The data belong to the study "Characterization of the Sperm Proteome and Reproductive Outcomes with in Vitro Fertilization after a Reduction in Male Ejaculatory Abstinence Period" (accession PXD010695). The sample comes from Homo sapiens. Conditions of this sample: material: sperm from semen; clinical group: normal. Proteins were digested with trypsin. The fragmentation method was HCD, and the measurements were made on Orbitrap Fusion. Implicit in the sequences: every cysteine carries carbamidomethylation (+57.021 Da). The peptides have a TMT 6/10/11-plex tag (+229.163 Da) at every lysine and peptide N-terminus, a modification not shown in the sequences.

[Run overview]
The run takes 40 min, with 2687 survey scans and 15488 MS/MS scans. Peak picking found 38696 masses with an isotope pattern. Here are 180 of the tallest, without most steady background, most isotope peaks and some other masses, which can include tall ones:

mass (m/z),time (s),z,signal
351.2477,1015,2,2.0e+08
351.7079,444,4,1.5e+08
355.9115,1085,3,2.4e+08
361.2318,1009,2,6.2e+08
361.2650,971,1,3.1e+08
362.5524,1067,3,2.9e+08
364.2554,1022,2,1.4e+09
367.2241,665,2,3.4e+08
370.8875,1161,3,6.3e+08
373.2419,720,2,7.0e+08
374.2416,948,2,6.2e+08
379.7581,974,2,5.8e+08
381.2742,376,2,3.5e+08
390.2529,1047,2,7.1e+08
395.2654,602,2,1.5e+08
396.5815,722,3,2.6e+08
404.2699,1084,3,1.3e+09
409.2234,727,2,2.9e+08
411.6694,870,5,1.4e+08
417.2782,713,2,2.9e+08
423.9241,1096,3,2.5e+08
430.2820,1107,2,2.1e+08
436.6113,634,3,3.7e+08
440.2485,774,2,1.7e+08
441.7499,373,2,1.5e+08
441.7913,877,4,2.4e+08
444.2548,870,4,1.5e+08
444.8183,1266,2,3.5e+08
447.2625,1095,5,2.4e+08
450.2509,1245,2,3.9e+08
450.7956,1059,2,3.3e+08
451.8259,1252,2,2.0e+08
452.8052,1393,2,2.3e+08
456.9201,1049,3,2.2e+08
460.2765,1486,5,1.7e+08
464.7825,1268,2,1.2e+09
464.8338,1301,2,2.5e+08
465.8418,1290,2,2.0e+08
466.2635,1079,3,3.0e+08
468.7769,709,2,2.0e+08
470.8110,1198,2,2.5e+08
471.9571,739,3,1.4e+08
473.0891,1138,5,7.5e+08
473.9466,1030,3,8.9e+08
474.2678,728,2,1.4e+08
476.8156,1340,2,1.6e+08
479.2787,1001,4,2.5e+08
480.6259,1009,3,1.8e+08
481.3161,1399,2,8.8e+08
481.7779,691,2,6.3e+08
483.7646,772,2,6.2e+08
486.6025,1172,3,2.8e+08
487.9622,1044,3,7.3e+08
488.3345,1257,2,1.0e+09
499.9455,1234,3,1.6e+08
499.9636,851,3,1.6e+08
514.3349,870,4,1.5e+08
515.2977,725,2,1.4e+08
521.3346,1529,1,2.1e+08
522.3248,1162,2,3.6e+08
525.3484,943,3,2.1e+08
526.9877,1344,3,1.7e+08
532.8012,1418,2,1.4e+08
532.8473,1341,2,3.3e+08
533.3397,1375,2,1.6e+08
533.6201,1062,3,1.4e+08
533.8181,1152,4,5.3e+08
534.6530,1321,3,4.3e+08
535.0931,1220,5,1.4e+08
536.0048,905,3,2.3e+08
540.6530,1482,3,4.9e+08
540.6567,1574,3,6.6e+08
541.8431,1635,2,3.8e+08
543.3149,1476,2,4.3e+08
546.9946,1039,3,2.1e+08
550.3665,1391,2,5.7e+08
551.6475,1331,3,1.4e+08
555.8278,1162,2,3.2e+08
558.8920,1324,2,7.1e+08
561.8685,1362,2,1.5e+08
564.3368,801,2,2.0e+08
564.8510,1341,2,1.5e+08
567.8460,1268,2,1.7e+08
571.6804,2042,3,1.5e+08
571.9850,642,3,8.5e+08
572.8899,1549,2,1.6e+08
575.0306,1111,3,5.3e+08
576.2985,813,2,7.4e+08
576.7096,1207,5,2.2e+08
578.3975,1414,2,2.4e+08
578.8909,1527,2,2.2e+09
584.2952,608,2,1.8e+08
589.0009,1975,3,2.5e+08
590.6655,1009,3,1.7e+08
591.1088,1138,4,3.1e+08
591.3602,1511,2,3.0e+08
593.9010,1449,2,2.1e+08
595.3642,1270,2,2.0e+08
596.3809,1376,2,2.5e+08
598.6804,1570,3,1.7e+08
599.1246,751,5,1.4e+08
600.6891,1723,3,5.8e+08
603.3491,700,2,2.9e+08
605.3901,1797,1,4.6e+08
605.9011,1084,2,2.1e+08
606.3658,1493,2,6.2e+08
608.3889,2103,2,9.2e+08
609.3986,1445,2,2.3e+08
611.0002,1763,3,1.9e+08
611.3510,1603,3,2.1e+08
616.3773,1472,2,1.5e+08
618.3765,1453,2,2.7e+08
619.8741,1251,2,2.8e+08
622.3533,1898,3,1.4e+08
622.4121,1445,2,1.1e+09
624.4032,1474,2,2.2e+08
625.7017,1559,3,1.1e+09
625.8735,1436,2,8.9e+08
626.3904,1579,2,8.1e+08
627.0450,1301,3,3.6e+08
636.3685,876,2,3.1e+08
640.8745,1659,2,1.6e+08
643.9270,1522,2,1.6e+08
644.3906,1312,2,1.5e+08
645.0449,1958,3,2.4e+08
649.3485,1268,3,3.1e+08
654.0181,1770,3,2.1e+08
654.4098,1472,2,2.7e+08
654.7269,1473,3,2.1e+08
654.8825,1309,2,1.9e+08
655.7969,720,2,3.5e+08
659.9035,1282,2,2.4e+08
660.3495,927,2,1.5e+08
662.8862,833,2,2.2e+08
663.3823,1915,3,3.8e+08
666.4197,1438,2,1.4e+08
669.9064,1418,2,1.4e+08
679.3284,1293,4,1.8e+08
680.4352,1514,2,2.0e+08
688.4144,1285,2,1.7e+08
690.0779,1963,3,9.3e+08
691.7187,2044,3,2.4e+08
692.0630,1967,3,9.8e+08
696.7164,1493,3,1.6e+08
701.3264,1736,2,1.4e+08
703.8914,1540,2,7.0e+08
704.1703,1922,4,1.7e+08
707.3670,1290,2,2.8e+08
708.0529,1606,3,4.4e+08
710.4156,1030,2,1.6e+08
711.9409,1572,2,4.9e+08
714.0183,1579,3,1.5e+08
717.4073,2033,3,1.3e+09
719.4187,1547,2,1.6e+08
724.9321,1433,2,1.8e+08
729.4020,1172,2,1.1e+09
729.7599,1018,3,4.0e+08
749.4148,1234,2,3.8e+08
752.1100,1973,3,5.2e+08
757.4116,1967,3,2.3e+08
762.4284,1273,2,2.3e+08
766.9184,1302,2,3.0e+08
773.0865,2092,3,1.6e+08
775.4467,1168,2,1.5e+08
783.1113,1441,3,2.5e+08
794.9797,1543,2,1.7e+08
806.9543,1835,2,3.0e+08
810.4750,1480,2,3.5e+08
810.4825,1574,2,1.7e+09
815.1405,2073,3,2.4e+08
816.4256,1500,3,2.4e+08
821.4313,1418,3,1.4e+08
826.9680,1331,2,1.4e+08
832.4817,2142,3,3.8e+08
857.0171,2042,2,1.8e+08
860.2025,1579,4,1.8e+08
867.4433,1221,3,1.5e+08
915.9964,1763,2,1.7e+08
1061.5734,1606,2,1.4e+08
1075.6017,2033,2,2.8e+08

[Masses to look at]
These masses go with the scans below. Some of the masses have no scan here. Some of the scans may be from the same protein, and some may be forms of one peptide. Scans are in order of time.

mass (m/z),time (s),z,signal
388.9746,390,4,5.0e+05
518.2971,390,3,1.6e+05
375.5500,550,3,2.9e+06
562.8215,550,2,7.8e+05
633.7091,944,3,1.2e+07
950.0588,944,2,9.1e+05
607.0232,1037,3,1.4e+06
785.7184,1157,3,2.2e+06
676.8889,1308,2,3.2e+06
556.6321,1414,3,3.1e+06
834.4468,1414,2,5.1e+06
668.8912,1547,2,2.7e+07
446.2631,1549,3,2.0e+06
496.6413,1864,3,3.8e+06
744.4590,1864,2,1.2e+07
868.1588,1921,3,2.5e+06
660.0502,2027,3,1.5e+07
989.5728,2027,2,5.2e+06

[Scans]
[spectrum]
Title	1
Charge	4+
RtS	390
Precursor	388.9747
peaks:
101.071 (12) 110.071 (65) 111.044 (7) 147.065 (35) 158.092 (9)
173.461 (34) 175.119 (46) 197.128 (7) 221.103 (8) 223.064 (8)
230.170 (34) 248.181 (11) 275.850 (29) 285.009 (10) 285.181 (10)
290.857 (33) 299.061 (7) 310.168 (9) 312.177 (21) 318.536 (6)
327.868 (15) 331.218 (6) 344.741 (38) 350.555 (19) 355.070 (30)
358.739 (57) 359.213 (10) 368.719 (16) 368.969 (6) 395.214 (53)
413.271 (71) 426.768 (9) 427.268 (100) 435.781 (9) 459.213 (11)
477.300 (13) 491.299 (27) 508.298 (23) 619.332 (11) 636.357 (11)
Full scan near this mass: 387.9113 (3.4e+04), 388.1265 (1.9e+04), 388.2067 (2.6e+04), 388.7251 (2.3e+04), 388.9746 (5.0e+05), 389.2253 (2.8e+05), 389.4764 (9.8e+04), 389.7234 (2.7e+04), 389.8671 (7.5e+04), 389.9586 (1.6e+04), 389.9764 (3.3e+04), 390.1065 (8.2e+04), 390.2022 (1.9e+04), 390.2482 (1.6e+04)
Plausible peptides: {"EKHQIM(+15.99)HR": "99%"}
Ion assignments: imm(Q) at 101.071, imm(H) at 110.071, y1-NH3+ at 158.092, y1+ at 175.119, intact tag at 230.170, b3+++ at 285.181, y2+ at 312.177, b4+++ at 327.868, a1+ at 331.218, b2++ at 358.739, b1+ at 359.213, y3-CH4SO+ at 395.214, b3++ at 427.268, y3+ at 459.213, b4++ at 491.299, y4-CH4SO+ at 508.298, y5-CH4SO+ at 636.357

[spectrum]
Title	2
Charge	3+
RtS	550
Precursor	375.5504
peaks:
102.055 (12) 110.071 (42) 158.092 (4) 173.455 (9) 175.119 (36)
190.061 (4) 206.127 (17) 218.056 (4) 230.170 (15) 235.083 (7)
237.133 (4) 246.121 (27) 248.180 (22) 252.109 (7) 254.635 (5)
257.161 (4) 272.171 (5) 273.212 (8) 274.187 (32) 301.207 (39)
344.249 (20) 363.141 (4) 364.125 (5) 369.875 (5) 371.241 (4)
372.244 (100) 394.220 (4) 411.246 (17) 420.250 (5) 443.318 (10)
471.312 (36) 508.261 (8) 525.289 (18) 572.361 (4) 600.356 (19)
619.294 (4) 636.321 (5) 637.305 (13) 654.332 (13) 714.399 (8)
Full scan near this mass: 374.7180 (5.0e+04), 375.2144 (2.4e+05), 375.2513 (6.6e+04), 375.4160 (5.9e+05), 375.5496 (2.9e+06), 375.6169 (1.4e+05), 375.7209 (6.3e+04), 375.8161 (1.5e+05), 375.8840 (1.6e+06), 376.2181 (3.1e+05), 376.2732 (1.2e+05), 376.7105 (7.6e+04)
Plausible peptides: {"AAVENHVR": "99%"}
Ion assignments: imm(E) at 102.055, imm(H) at 110.071, y1-NH3+ at 158.092, y1+ at 175.119, y3++ at 206.127, intact tag at 230.170, int(HV) at 237.133, int(NH) at 252.109, y4-NH3++ at 254.635, y2-NH3+ at 257.161, a1+ at 273.212, y2+ at 274.187, b1+ at 301.207, a2+ at 344.249, p-NH3+++ at 369.875, b2+ at 372.244, y3-NH3+ at 394.220, y3+ at 411.246, a3+ at 443.318, b3+ at 471.312, y4-NH3+ at 508.261, y4+ at 525.289, a4+ at 572.361, b4+ at 600.356, y5-H2O+ at 636.321, y5-NH3+ at 637.305, y5+ at 654.332, b5+ at 714.399

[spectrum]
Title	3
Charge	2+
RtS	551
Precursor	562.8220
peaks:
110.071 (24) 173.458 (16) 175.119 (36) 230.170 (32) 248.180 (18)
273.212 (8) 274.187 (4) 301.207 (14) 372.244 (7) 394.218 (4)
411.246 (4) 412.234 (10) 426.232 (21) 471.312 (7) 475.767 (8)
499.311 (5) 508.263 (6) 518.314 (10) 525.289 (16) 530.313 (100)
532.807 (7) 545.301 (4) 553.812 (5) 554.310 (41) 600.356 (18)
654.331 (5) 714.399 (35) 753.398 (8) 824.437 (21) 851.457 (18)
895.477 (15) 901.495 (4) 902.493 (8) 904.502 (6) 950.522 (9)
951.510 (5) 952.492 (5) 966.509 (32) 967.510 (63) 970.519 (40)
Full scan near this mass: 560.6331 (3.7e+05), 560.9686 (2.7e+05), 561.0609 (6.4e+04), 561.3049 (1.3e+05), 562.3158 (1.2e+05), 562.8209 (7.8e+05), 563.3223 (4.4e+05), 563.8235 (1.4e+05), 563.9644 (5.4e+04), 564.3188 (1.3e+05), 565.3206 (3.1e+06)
Same neutral mass as scan 2, at another charge and at about the same time. The peaks in common include scan 2's b3+, b4+, b5+, y1+, y2+, y3+, y4+ and y5+.
Plausible peptides: {"AAVENHVR": "99%"}
Ion assignments: imm(H) at 110.071, y1+ at 175.119, intact tag at 230.170, a1+ at 273.212, y2+ at 274.187, b1+ at 301.207, b2+ at 372.244, y3-NH3+ at 394.218, y3+ at 411.246, b6++ at 426.232, b3+ at 471.312, b7++ at 475.767, y4-NH3+ at 508.263, y4+ at 525.289, p-H2O++ at 553.812, p-NH3++ at 554.310, b4+ at 600.356, y5+ at 654.331, b5+ at 714.399, y6+ at 753.398, y7+ at 824.437, b6+ at 851.457, b7+ at 950.522

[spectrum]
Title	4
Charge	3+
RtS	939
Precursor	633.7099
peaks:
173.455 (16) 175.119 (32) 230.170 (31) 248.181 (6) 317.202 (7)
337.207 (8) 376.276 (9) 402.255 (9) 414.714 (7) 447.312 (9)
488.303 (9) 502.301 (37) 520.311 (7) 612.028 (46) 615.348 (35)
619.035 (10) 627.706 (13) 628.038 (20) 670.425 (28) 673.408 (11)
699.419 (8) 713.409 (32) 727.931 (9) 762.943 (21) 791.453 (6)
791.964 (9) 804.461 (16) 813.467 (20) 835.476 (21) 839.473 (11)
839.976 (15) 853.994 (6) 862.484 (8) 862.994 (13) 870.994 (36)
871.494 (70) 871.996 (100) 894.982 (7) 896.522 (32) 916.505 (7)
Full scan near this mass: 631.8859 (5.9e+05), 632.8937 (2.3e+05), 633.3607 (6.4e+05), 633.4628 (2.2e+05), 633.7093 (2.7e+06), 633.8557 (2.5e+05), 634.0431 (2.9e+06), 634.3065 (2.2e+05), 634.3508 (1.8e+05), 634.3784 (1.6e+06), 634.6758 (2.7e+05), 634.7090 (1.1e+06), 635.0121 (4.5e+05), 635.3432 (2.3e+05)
Plausible peptides: {"SQSGGKPEPVVTVR": "99%"}
Ion assignments: y1+ at 175.119, intact tag at 230.170, b1+ at 317.202, b6++ at 502.301, b8++ at 615.348, p-H2O+++ at 627.706, p-NH3+++ at 628.038, y6+ at 670.425, b10++ at 713.409, y12++ at 727.931, b11++ at 762.943, y13++ at 791.964, b12-H2O++ at 804.461, b12++ at 813.467, b13-H2O++ at 853.994, b13++ at 862.994, y8+ at 896.522

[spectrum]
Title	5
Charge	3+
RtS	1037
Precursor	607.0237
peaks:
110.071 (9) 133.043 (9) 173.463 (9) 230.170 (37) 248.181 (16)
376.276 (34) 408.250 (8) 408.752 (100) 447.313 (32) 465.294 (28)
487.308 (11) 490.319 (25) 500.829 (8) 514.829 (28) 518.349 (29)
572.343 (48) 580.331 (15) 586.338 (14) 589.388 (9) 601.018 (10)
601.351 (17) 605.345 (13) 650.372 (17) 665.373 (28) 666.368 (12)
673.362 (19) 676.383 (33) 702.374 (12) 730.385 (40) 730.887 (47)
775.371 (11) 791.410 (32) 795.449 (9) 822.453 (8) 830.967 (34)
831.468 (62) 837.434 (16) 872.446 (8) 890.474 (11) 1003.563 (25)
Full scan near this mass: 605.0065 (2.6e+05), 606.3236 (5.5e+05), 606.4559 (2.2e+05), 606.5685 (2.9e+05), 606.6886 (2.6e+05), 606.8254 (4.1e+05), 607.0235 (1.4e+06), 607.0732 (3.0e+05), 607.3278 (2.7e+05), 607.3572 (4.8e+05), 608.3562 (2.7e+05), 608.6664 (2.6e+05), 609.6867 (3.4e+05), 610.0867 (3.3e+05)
Plausible peptides: {"KNDLVDADNK": "99%"}
Ion assignments: intact tag at 230.170, y1+ at 376.276, b3++ at 408.752, b4++ at 465.294, y2+ at 490.319, b5++ at 514.829, b6++ at 572.343, p-H2O+++ at 601.018, p-NH3+++ at 601.351, y3+ at 605.345, b8++ at 665.373, y4+ at 676.383, y5+ at 791.410, y6+ at 890.474, y7+ at 1003.563

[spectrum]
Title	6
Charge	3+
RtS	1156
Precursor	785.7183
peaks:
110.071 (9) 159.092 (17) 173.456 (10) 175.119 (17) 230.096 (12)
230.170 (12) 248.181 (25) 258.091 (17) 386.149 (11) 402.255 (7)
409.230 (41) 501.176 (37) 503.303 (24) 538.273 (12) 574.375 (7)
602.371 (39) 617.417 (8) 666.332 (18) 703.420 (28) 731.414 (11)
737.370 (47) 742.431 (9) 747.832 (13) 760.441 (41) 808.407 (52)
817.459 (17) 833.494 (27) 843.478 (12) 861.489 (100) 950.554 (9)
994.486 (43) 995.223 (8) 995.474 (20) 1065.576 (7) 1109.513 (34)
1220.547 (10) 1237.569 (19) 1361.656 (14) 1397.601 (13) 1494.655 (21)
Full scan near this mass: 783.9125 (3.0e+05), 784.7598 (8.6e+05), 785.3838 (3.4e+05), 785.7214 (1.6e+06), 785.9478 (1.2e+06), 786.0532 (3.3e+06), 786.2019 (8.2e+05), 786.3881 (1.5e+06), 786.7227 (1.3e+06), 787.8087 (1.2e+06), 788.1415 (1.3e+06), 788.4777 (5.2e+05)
Plausible peptides: {"ATTVTGTPCQDWAAQEPHR": "99%"}
Ion assignments: imm(H) at 110.071, imm(W) at 159.092, y1+ at 175.119, int(PC-CO) at 230.096, intact tag at 230.170, int(PC) at 258.091, int(PCQ) at 386.149, b2+ at 402.255, y3+ at 409.230, int(PCQD) at 501.176, b3+ at 503.303, y4+ at 538.273, a4+ at 574.375, b4+ at 602.371, y5+ at 666.332, b5+ at 703.420, y6+ at 737.370, b6-H2O+ at 742.431, y12++ at 747.832, b6+ at 760.441, y7+ at 808.407, a7+ at 833.494, b7-H2O+ at 843.478, b7+ at 861.489, y8+ at 994.486, y9+ at 1109.513, y10-NH3+ at 1220.547, y10+ at 1237.569, b11+ at 1361.656, y11+ at 1397.601, y12+ at 1494.655

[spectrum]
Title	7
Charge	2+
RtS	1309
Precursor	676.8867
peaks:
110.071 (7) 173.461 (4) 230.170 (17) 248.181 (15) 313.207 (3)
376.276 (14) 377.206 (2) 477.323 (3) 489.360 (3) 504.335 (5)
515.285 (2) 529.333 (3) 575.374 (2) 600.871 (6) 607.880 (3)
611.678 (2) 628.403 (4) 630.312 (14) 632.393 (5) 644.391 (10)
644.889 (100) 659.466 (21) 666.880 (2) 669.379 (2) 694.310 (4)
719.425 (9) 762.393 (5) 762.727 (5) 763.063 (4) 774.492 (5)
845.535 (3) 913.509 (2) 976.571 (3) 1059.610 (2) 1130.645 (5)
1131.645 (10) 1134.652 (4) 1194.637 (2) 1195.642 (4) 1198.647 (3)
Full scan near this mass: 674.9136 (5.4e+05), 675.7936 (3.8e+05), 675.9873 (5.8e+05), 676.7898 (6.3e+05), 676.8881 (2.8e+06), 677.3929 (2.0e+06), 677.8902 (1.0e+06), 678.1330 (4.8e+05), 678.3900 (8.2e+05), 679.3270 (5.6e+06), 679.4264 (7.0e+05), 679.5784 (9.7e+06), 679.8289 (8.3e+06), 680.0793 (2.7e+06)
Plausible peptides: {"M(+15.99)MAN(+0.98)GILK": "99%"}
Ion assignments: intact tag at 230.170, y1+ at 376.276, b1+ at 377.206, y2+ at 489.360, b3-CH4SO+ at 515.285, b4-CH4SO+ at 630.312, p-CH4SO++ at 644.889, y4+ at 659.466, b4+ at 694.310, y5+ at 774.492, y6+ at 845.535, y7+ at 976.571

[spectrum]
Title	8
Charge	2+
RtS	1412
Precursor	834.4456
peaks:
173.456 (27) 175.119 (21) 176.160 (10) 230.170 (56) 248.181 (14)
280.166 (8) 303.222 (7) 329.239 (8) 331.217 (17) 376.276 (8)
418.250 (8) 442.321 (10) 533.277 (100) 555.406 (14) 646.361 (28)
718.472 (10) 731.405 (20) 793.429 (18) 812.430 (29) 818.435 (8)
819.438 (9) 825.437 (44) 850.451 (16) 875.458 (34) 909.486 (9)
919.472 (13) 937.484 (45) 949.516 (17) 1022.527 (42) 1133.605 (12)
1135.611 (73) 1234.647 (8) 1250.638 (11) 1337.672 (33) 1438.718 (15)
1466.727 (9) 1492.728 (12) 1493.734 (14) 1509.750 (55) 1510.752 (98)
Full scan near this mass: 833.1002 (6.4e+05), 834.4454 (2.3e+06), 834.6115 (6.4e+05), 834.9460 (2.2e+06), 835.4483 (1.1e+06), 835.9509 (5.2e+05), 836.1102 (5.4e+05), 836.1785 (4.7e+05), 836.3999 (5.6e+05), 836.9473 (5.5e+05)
Plausible peptides: {"TSDIFGSPVTATSR": "99%"}
Ion assignments: y1+ at 175.119, intact tag at 230.170, a1+ at 303.222, b1+ at 331.217, b2+ at 418.250, b3+ at 533.277, b4+ at 646.361, y7+ at 731.405, b5+ at 793.429, y8+ at 818.435, p-H2O++ at 825.437, b6+ at 850.451, y9+ at 875.458, a7+ at 909.486, b7-H2O+ at 919.472, b7+ at 937.484, y10+ at 1022.527, b9+ at 1133.605, y11+ at 1135.611, b10+ at 1234.647, y12+ at 1250.638, y13+ at 1337.672

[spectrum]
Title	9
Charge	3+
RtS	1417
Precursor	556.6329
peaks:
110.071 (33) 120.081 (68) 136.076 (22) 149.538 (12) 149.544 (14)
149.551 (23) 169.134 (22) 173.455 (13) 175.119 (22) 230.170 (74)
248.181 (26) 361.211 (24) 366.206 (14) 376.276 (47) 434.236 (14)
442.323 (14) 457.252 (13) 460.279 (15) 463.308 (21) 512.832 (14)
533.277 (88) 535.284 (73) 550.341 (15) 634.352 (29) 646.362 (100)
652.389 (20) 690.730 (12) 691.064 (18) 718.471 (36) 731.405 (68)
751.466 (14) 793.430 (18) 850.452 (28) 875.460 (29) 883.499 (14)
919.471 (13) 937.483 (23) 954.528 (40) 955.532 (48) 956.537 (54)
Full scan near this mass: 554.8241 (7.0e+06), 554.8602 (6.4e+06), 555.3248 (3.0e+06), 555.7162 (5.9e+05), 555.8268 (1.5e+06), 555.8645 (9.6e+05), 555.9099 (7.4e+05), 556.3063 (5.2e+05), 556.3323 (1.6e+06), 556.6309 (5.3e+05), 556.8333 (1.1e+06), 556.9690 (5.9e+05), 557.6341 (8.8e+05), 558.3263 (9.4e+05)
Same neutral mass as scan 8, at another charge and at about the same time. Shared peaks include scan 8's b3+, b4+, b5+, b6+, b7+, y1+, y7+ and y9+.
Plausible peptides: {"TSDIFGSPVTATSR": "99%"}
Ion assignments: imm(F) at 120.081, y1+ at 175.119, intact tag at 230.170, y7++ at 366.206, y4+ at 434.236, b3+ at 533.277, y5+ at 535.284, y6+ at 634.352, b4+ at 646.362, y7+ at 731.405, b5+ at 793.430, b6+ at 850.452, y9+ at 875.460, b7-H2O+ at 919.471, b7+ at 937.483

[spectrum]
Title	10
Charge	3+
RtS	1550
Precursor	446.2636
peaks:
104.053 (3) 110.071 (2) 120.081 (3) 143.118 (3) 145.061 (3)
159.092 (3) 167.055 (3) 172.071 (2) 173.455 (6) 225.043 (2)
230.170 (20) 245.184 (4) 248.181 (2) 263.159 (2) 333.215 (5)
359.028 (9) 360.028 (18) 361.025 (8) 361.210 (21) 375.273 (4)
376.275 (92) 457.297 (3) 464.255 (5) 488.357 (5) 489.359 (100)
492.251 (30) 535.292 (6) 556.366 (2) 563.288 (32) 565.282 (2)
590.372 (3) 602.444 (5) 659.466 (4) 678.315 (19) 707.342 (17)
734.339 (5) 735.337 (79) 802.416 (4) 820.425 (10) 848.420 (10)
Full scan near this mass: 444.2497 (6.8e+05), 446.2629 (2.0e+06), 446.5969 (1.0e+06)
Against scan 7, this peptide measures about 15.99 Da lighter. Shared peaks include scan 7's y1+, y2+ and y4+. Moved by the same mass: that scan's b1+ to 361.210, b4+ to 678.315.
Plausible peptides: {"MMAN(+0.98)GILK": "99%"}
Ion assignments: imm(M) at 104.053, intact tag at 230.170, y2++ at 245.184, a1+ at 333.215, b1+ at 361.210, y1+ at 376.275, a2+ at 464.255, y2+ at 489.359, b2+ at 492.251, a3+ at 535.292, b3+ at 563.288, y3+ at 602.444, y4+ at 659.466, b4+ at 678.315, a5+ at 707.342, b5+ at 735.337, a6+ at 820.425, b6+ at 848.420

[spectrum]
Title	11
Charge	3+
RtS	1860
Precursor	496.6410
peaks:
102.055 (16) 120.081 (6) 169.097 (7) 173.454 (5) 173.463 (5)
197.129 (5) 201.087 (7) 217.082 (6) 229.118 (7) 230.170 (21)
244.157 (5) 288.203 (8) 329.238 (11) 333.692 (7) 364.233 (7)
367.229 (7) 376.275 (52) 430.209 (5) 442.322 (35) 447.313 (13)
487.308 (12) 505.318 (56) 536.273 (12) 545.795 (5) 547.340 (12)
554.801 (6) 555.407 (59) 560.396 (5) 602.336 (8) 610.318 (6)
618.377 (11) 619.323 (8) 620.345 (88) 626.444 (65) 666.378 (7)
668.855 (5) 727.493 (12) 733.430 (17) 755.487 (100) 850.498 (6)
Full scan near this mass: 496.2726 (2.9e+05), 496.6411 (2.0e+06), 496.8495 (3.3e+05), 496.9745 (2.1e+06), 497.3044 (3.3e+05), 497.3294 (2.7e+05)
Plausible peptides: {"VLLAELDEK": "99%"}
Ion assignments: imm(E) at 102.055, int(AE) at 201.087, int(LD) at 229.118, intact tag at 230.170, y2-H2O++ at 244.157, b1+ at 329.238, y1+ at 376.275, b2+ at 442.322, y2-H2O+ at 487.308, y2+ at 505.318, b3+ at 555.407, y3-H2O+ at 602.336, y3+ at 620.345, b4+ at 626.444, a5+ at 727.493, y4+ at 733.430, b5+ at 755.487

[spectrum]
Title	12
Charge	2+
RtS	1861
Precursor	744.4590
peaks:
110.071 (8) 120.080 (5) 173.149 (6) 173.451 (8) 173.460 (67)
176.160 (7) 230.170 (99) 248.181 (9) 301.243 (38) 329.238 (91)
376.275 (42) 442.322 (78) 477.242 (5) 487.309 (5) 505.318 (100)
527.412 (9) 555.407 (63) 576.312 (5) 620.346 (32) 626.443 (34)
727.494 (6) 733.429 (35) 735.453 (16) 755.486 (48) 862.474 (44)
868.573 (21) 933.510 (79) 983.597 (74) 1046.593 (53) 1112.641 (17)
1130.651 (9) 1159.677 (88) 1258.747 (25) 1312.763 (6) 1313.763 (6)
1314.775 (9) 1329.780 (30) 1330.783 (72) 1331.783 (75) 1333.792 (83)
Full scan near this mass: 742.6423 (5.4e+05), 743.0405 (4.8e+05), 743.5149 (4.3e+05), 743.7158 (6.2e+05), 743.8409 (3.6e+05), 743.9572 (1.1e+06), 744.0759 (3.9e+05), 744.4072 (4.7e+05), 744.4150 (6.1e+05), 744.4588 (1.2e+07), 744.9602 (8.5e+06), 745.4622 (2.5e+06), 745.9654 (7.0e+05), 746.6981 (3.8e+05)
Same neutral mass as scan 11, in a different charge state and at about the same time. The peaks in common include scan 11's b2+, b3+, b4+, b5+, y1+, y2+, y3+ and y4+.
Plausible peptides: {"VLLAELDEK": "99%"}
Ion assignments: intact tag at 230.170, a1+ at 301.243, b1+ at 329.238, y1+ at 376.275, b2+ at 442.322, y2-H2O+ at 487.309, y2+ at 505.318, a3+ at 527.412, b3+ at 555.407, y3+ at 620.346, b4+ at 626.443, a5+ at 727.494, y4+ at 733.429, p-H2O++ at 735.453, b5+ at 755.486, y5+ at 862.474, b6+ at 868.573, y6+ at 933.510, b7+ at 983.597, y7+ at 1046.593, b8+ at 1112.641, y8+ at 1159.677

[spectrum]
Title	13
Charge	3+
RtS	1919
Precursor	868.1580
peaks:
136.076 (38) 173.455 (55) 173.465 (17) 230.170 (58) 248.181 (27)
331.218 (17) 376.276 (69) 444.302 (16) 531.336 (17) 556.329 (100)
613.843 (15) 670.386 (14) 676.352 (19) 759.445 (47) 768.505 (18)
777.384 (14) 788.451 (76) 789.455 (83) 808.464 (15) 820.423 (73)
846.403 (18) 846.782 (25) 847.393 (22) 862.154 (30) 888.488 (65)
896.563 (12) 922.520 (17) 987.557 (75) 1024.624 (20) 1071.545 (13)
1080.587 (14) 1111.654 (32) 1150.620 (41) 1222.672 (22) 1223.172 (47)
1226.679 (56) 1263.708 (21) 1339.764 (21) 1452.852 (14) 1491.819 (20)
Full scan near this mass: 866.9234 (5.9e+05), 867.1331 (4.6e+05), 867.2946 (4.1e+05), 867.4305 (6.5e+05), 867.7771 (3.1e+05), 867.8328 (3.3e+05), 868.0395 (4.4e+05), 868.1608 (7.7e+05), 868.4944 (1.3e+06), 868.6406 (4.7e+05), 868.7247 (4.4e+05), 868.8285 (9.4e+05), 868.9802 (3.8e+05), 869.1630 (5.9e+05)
Plausible peptides: {"TLTVMFVDERKTMSEK": "60%"}
Ion assignments: intact tag at 230.170, b1+ at 331.218, y1+ at 376.276, b2+ at 444.302, p-H2O+++ at 862.154, b6+ at 922.520

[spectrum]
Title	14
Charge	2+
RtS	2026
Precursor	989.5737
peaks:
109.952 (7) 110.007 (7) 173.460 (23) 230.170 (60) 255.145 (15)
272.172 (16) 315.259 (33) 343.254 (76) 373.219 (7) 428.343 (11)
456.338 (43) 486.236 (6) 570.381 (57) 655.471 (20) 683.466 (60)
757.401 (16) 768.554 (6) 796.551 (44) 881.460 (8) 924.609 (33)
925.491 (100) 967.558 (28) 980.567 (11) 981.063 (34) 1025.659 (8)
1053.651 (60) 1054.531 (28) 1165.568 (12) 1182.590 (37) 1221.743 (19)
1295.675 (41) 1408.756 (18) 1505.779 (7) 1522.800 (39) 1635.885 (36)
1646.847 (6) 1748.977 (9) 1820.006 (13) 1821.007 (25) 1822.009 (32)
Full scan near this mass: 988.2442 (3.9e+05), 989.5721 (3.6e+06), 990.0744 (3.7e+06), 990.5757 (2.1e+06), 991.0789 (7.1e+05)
Plausible peptides: {"LINLLQEPAPTWTPR": "99%"}
Ion assignments: intact tag at 230.170, y2-NH3+ at 255.145, y2+ at 272.172, a1+ at 315.259, b1+ at 343.254, y3+ at 373.219, a2+ at 428.343, b2+ at 456.338, int(PTWT) at 486.236, b3+ at 570.381, a4+ at 655.471, b4+ at 683.466, y6+ at 757.401, a5+ at 768.554, b5+ at 796.551, b6+ at 924.609, y8+ at 925.491, p-H2O++ at 980.567, p-NH3++ at 981.063, a7+ at 1025.659, b7+ at 1053.651, y9+ at 1054.531, y10-NH3+ at 1165.568, y10+ at 1182.590, b9+ at 1221.743, y11+ at 1295.675, y12+ at 1408.756, y13-NH3+ at 1505.779, y13+ at 1522.800, y14+ at 1635.885

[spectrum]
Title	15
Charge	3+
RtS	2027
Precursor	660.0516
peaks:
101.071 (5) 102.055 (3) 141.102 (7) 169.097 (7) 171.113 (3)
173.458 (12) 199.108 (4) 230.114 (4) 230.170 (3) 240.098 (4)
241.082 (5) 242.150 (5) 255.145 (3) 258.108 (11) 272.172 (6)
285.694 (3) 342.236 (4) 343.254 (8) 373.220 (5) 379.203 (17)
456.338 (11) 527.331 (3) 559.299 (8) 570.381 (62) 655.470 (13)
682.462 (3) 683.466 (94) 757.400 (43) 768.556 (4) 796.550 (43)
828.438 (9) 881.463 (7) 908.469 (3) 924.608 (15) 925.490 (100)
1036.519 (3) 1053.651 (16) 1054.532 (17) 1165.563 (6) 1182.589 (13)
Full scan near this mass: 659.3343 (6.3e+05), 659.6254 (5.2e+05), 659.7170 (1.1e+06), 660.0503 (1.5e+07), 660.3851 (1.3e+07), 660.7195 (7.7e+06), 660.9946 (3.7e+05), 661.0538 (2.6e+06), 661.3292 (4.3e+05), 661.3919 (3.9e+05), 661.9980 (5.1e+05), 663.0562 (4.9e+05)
Same neutral mass as scan 14, at another charge and at about the same time. The peaks in common include that scan's b6+, b7+, y2+, y3+, y6+, y8+, y9+ and y10+.
Plausible peptides: {"LINLLQEPAPTWTPR": "99%"}
Ion assignments: imm(Q) at 101.071, imm(E) at 102.055, int(PA-CO) at 141.102, int(PA) at 169.097, int(PT-CO) at 171.113, int(PT) at 199.108, int(QE-CO) at 230.114, intact tag at 230.170, int(QE-H2O) at 240.098, int(LQ) at 242.150, y2-NH3+ at 255.145, int(QE) at 258.108, y2+ at 272.172, b1+ at 343.254, y3+ at 373.220, y6++ at 379.203, b2+ at 456.338, y4+ at 559.299, b3+ at 570.381, a4+ at 655.470, b4+ at 683.466, y6+ at 757.400, a5+ at 768.556, b5+ at 796.550, y7+ at 828.438, y8-NH3+ at 908.469, b6+ at 924.608, y8+ at 925.490, y9-H2O+ at 1036.519, b7+ at 1053.651, y9+ at 1054.532, y10-NH3+ at 1165.563, y10+ at 1182.589

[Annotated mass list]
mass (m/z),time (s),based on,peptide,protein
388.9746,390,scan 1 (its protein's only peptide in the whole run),EKHQIM(+15.99)HR,MAP2K2 (rests on one peptide)
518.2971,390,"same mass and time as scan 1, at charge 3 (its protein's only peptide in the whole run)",EKHQIM(+15.99)HR,MAP2K2 (rests on one peptide)
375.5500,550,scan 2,AAVENHVR,RPIA
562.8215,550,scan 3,AAVENHVR,RPIA
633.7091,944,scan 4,SQSGGKPEPVVTVR,GARIN5B
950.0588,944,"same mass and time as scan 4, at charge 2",SQSGGKPEPVVTVR,GARIN5B
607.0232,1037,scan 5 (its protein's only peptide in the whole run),KNDLVDADNK,EIF2D (rests on one peptide)
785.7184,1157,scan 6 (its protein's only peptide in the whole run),ATTVTGTPCQDWAAQEPHR,PLG (rests on one peptide)
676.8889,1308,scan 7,M(+15.99)MAN(+0.98)GILK,AHCY
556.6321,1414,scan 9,TSDIFGSPVTATSR,JPT2
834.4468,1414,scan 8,TSDIFGSPVTATSR,JPT2
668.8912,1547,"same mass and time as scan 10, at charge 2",MMAN(+0.98)GILK,AHCY
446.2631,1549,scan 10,MMAN(+0.98)GILK,AHCY
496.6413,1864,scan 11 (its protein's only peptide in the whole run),VLLAELDEK,CCDC63 (rests on one peptide)
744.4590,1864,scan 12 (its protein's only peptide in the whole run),VLLAELDEK,CCDC63 (rests on one peptide)
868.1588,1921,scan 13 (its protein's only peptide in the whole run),TLTVMFVDERKTMSEK (uncertain),"FILIP1L, if the peptide is right (rests on one peptide)"
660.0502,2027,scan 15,LINLLQEPAPTWTPR,GARIN5B
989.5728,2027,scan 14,LINLLQEPAPTWTPR,GARIN5B

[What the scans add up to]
- Scans 4, 14 and 15: 2 peptides of Golgi-associated RAB2 interactor protein 5B (GARIN5B, Q8N5Q1). These scans cover residues 152-166 and 580-593 of its 922 residues.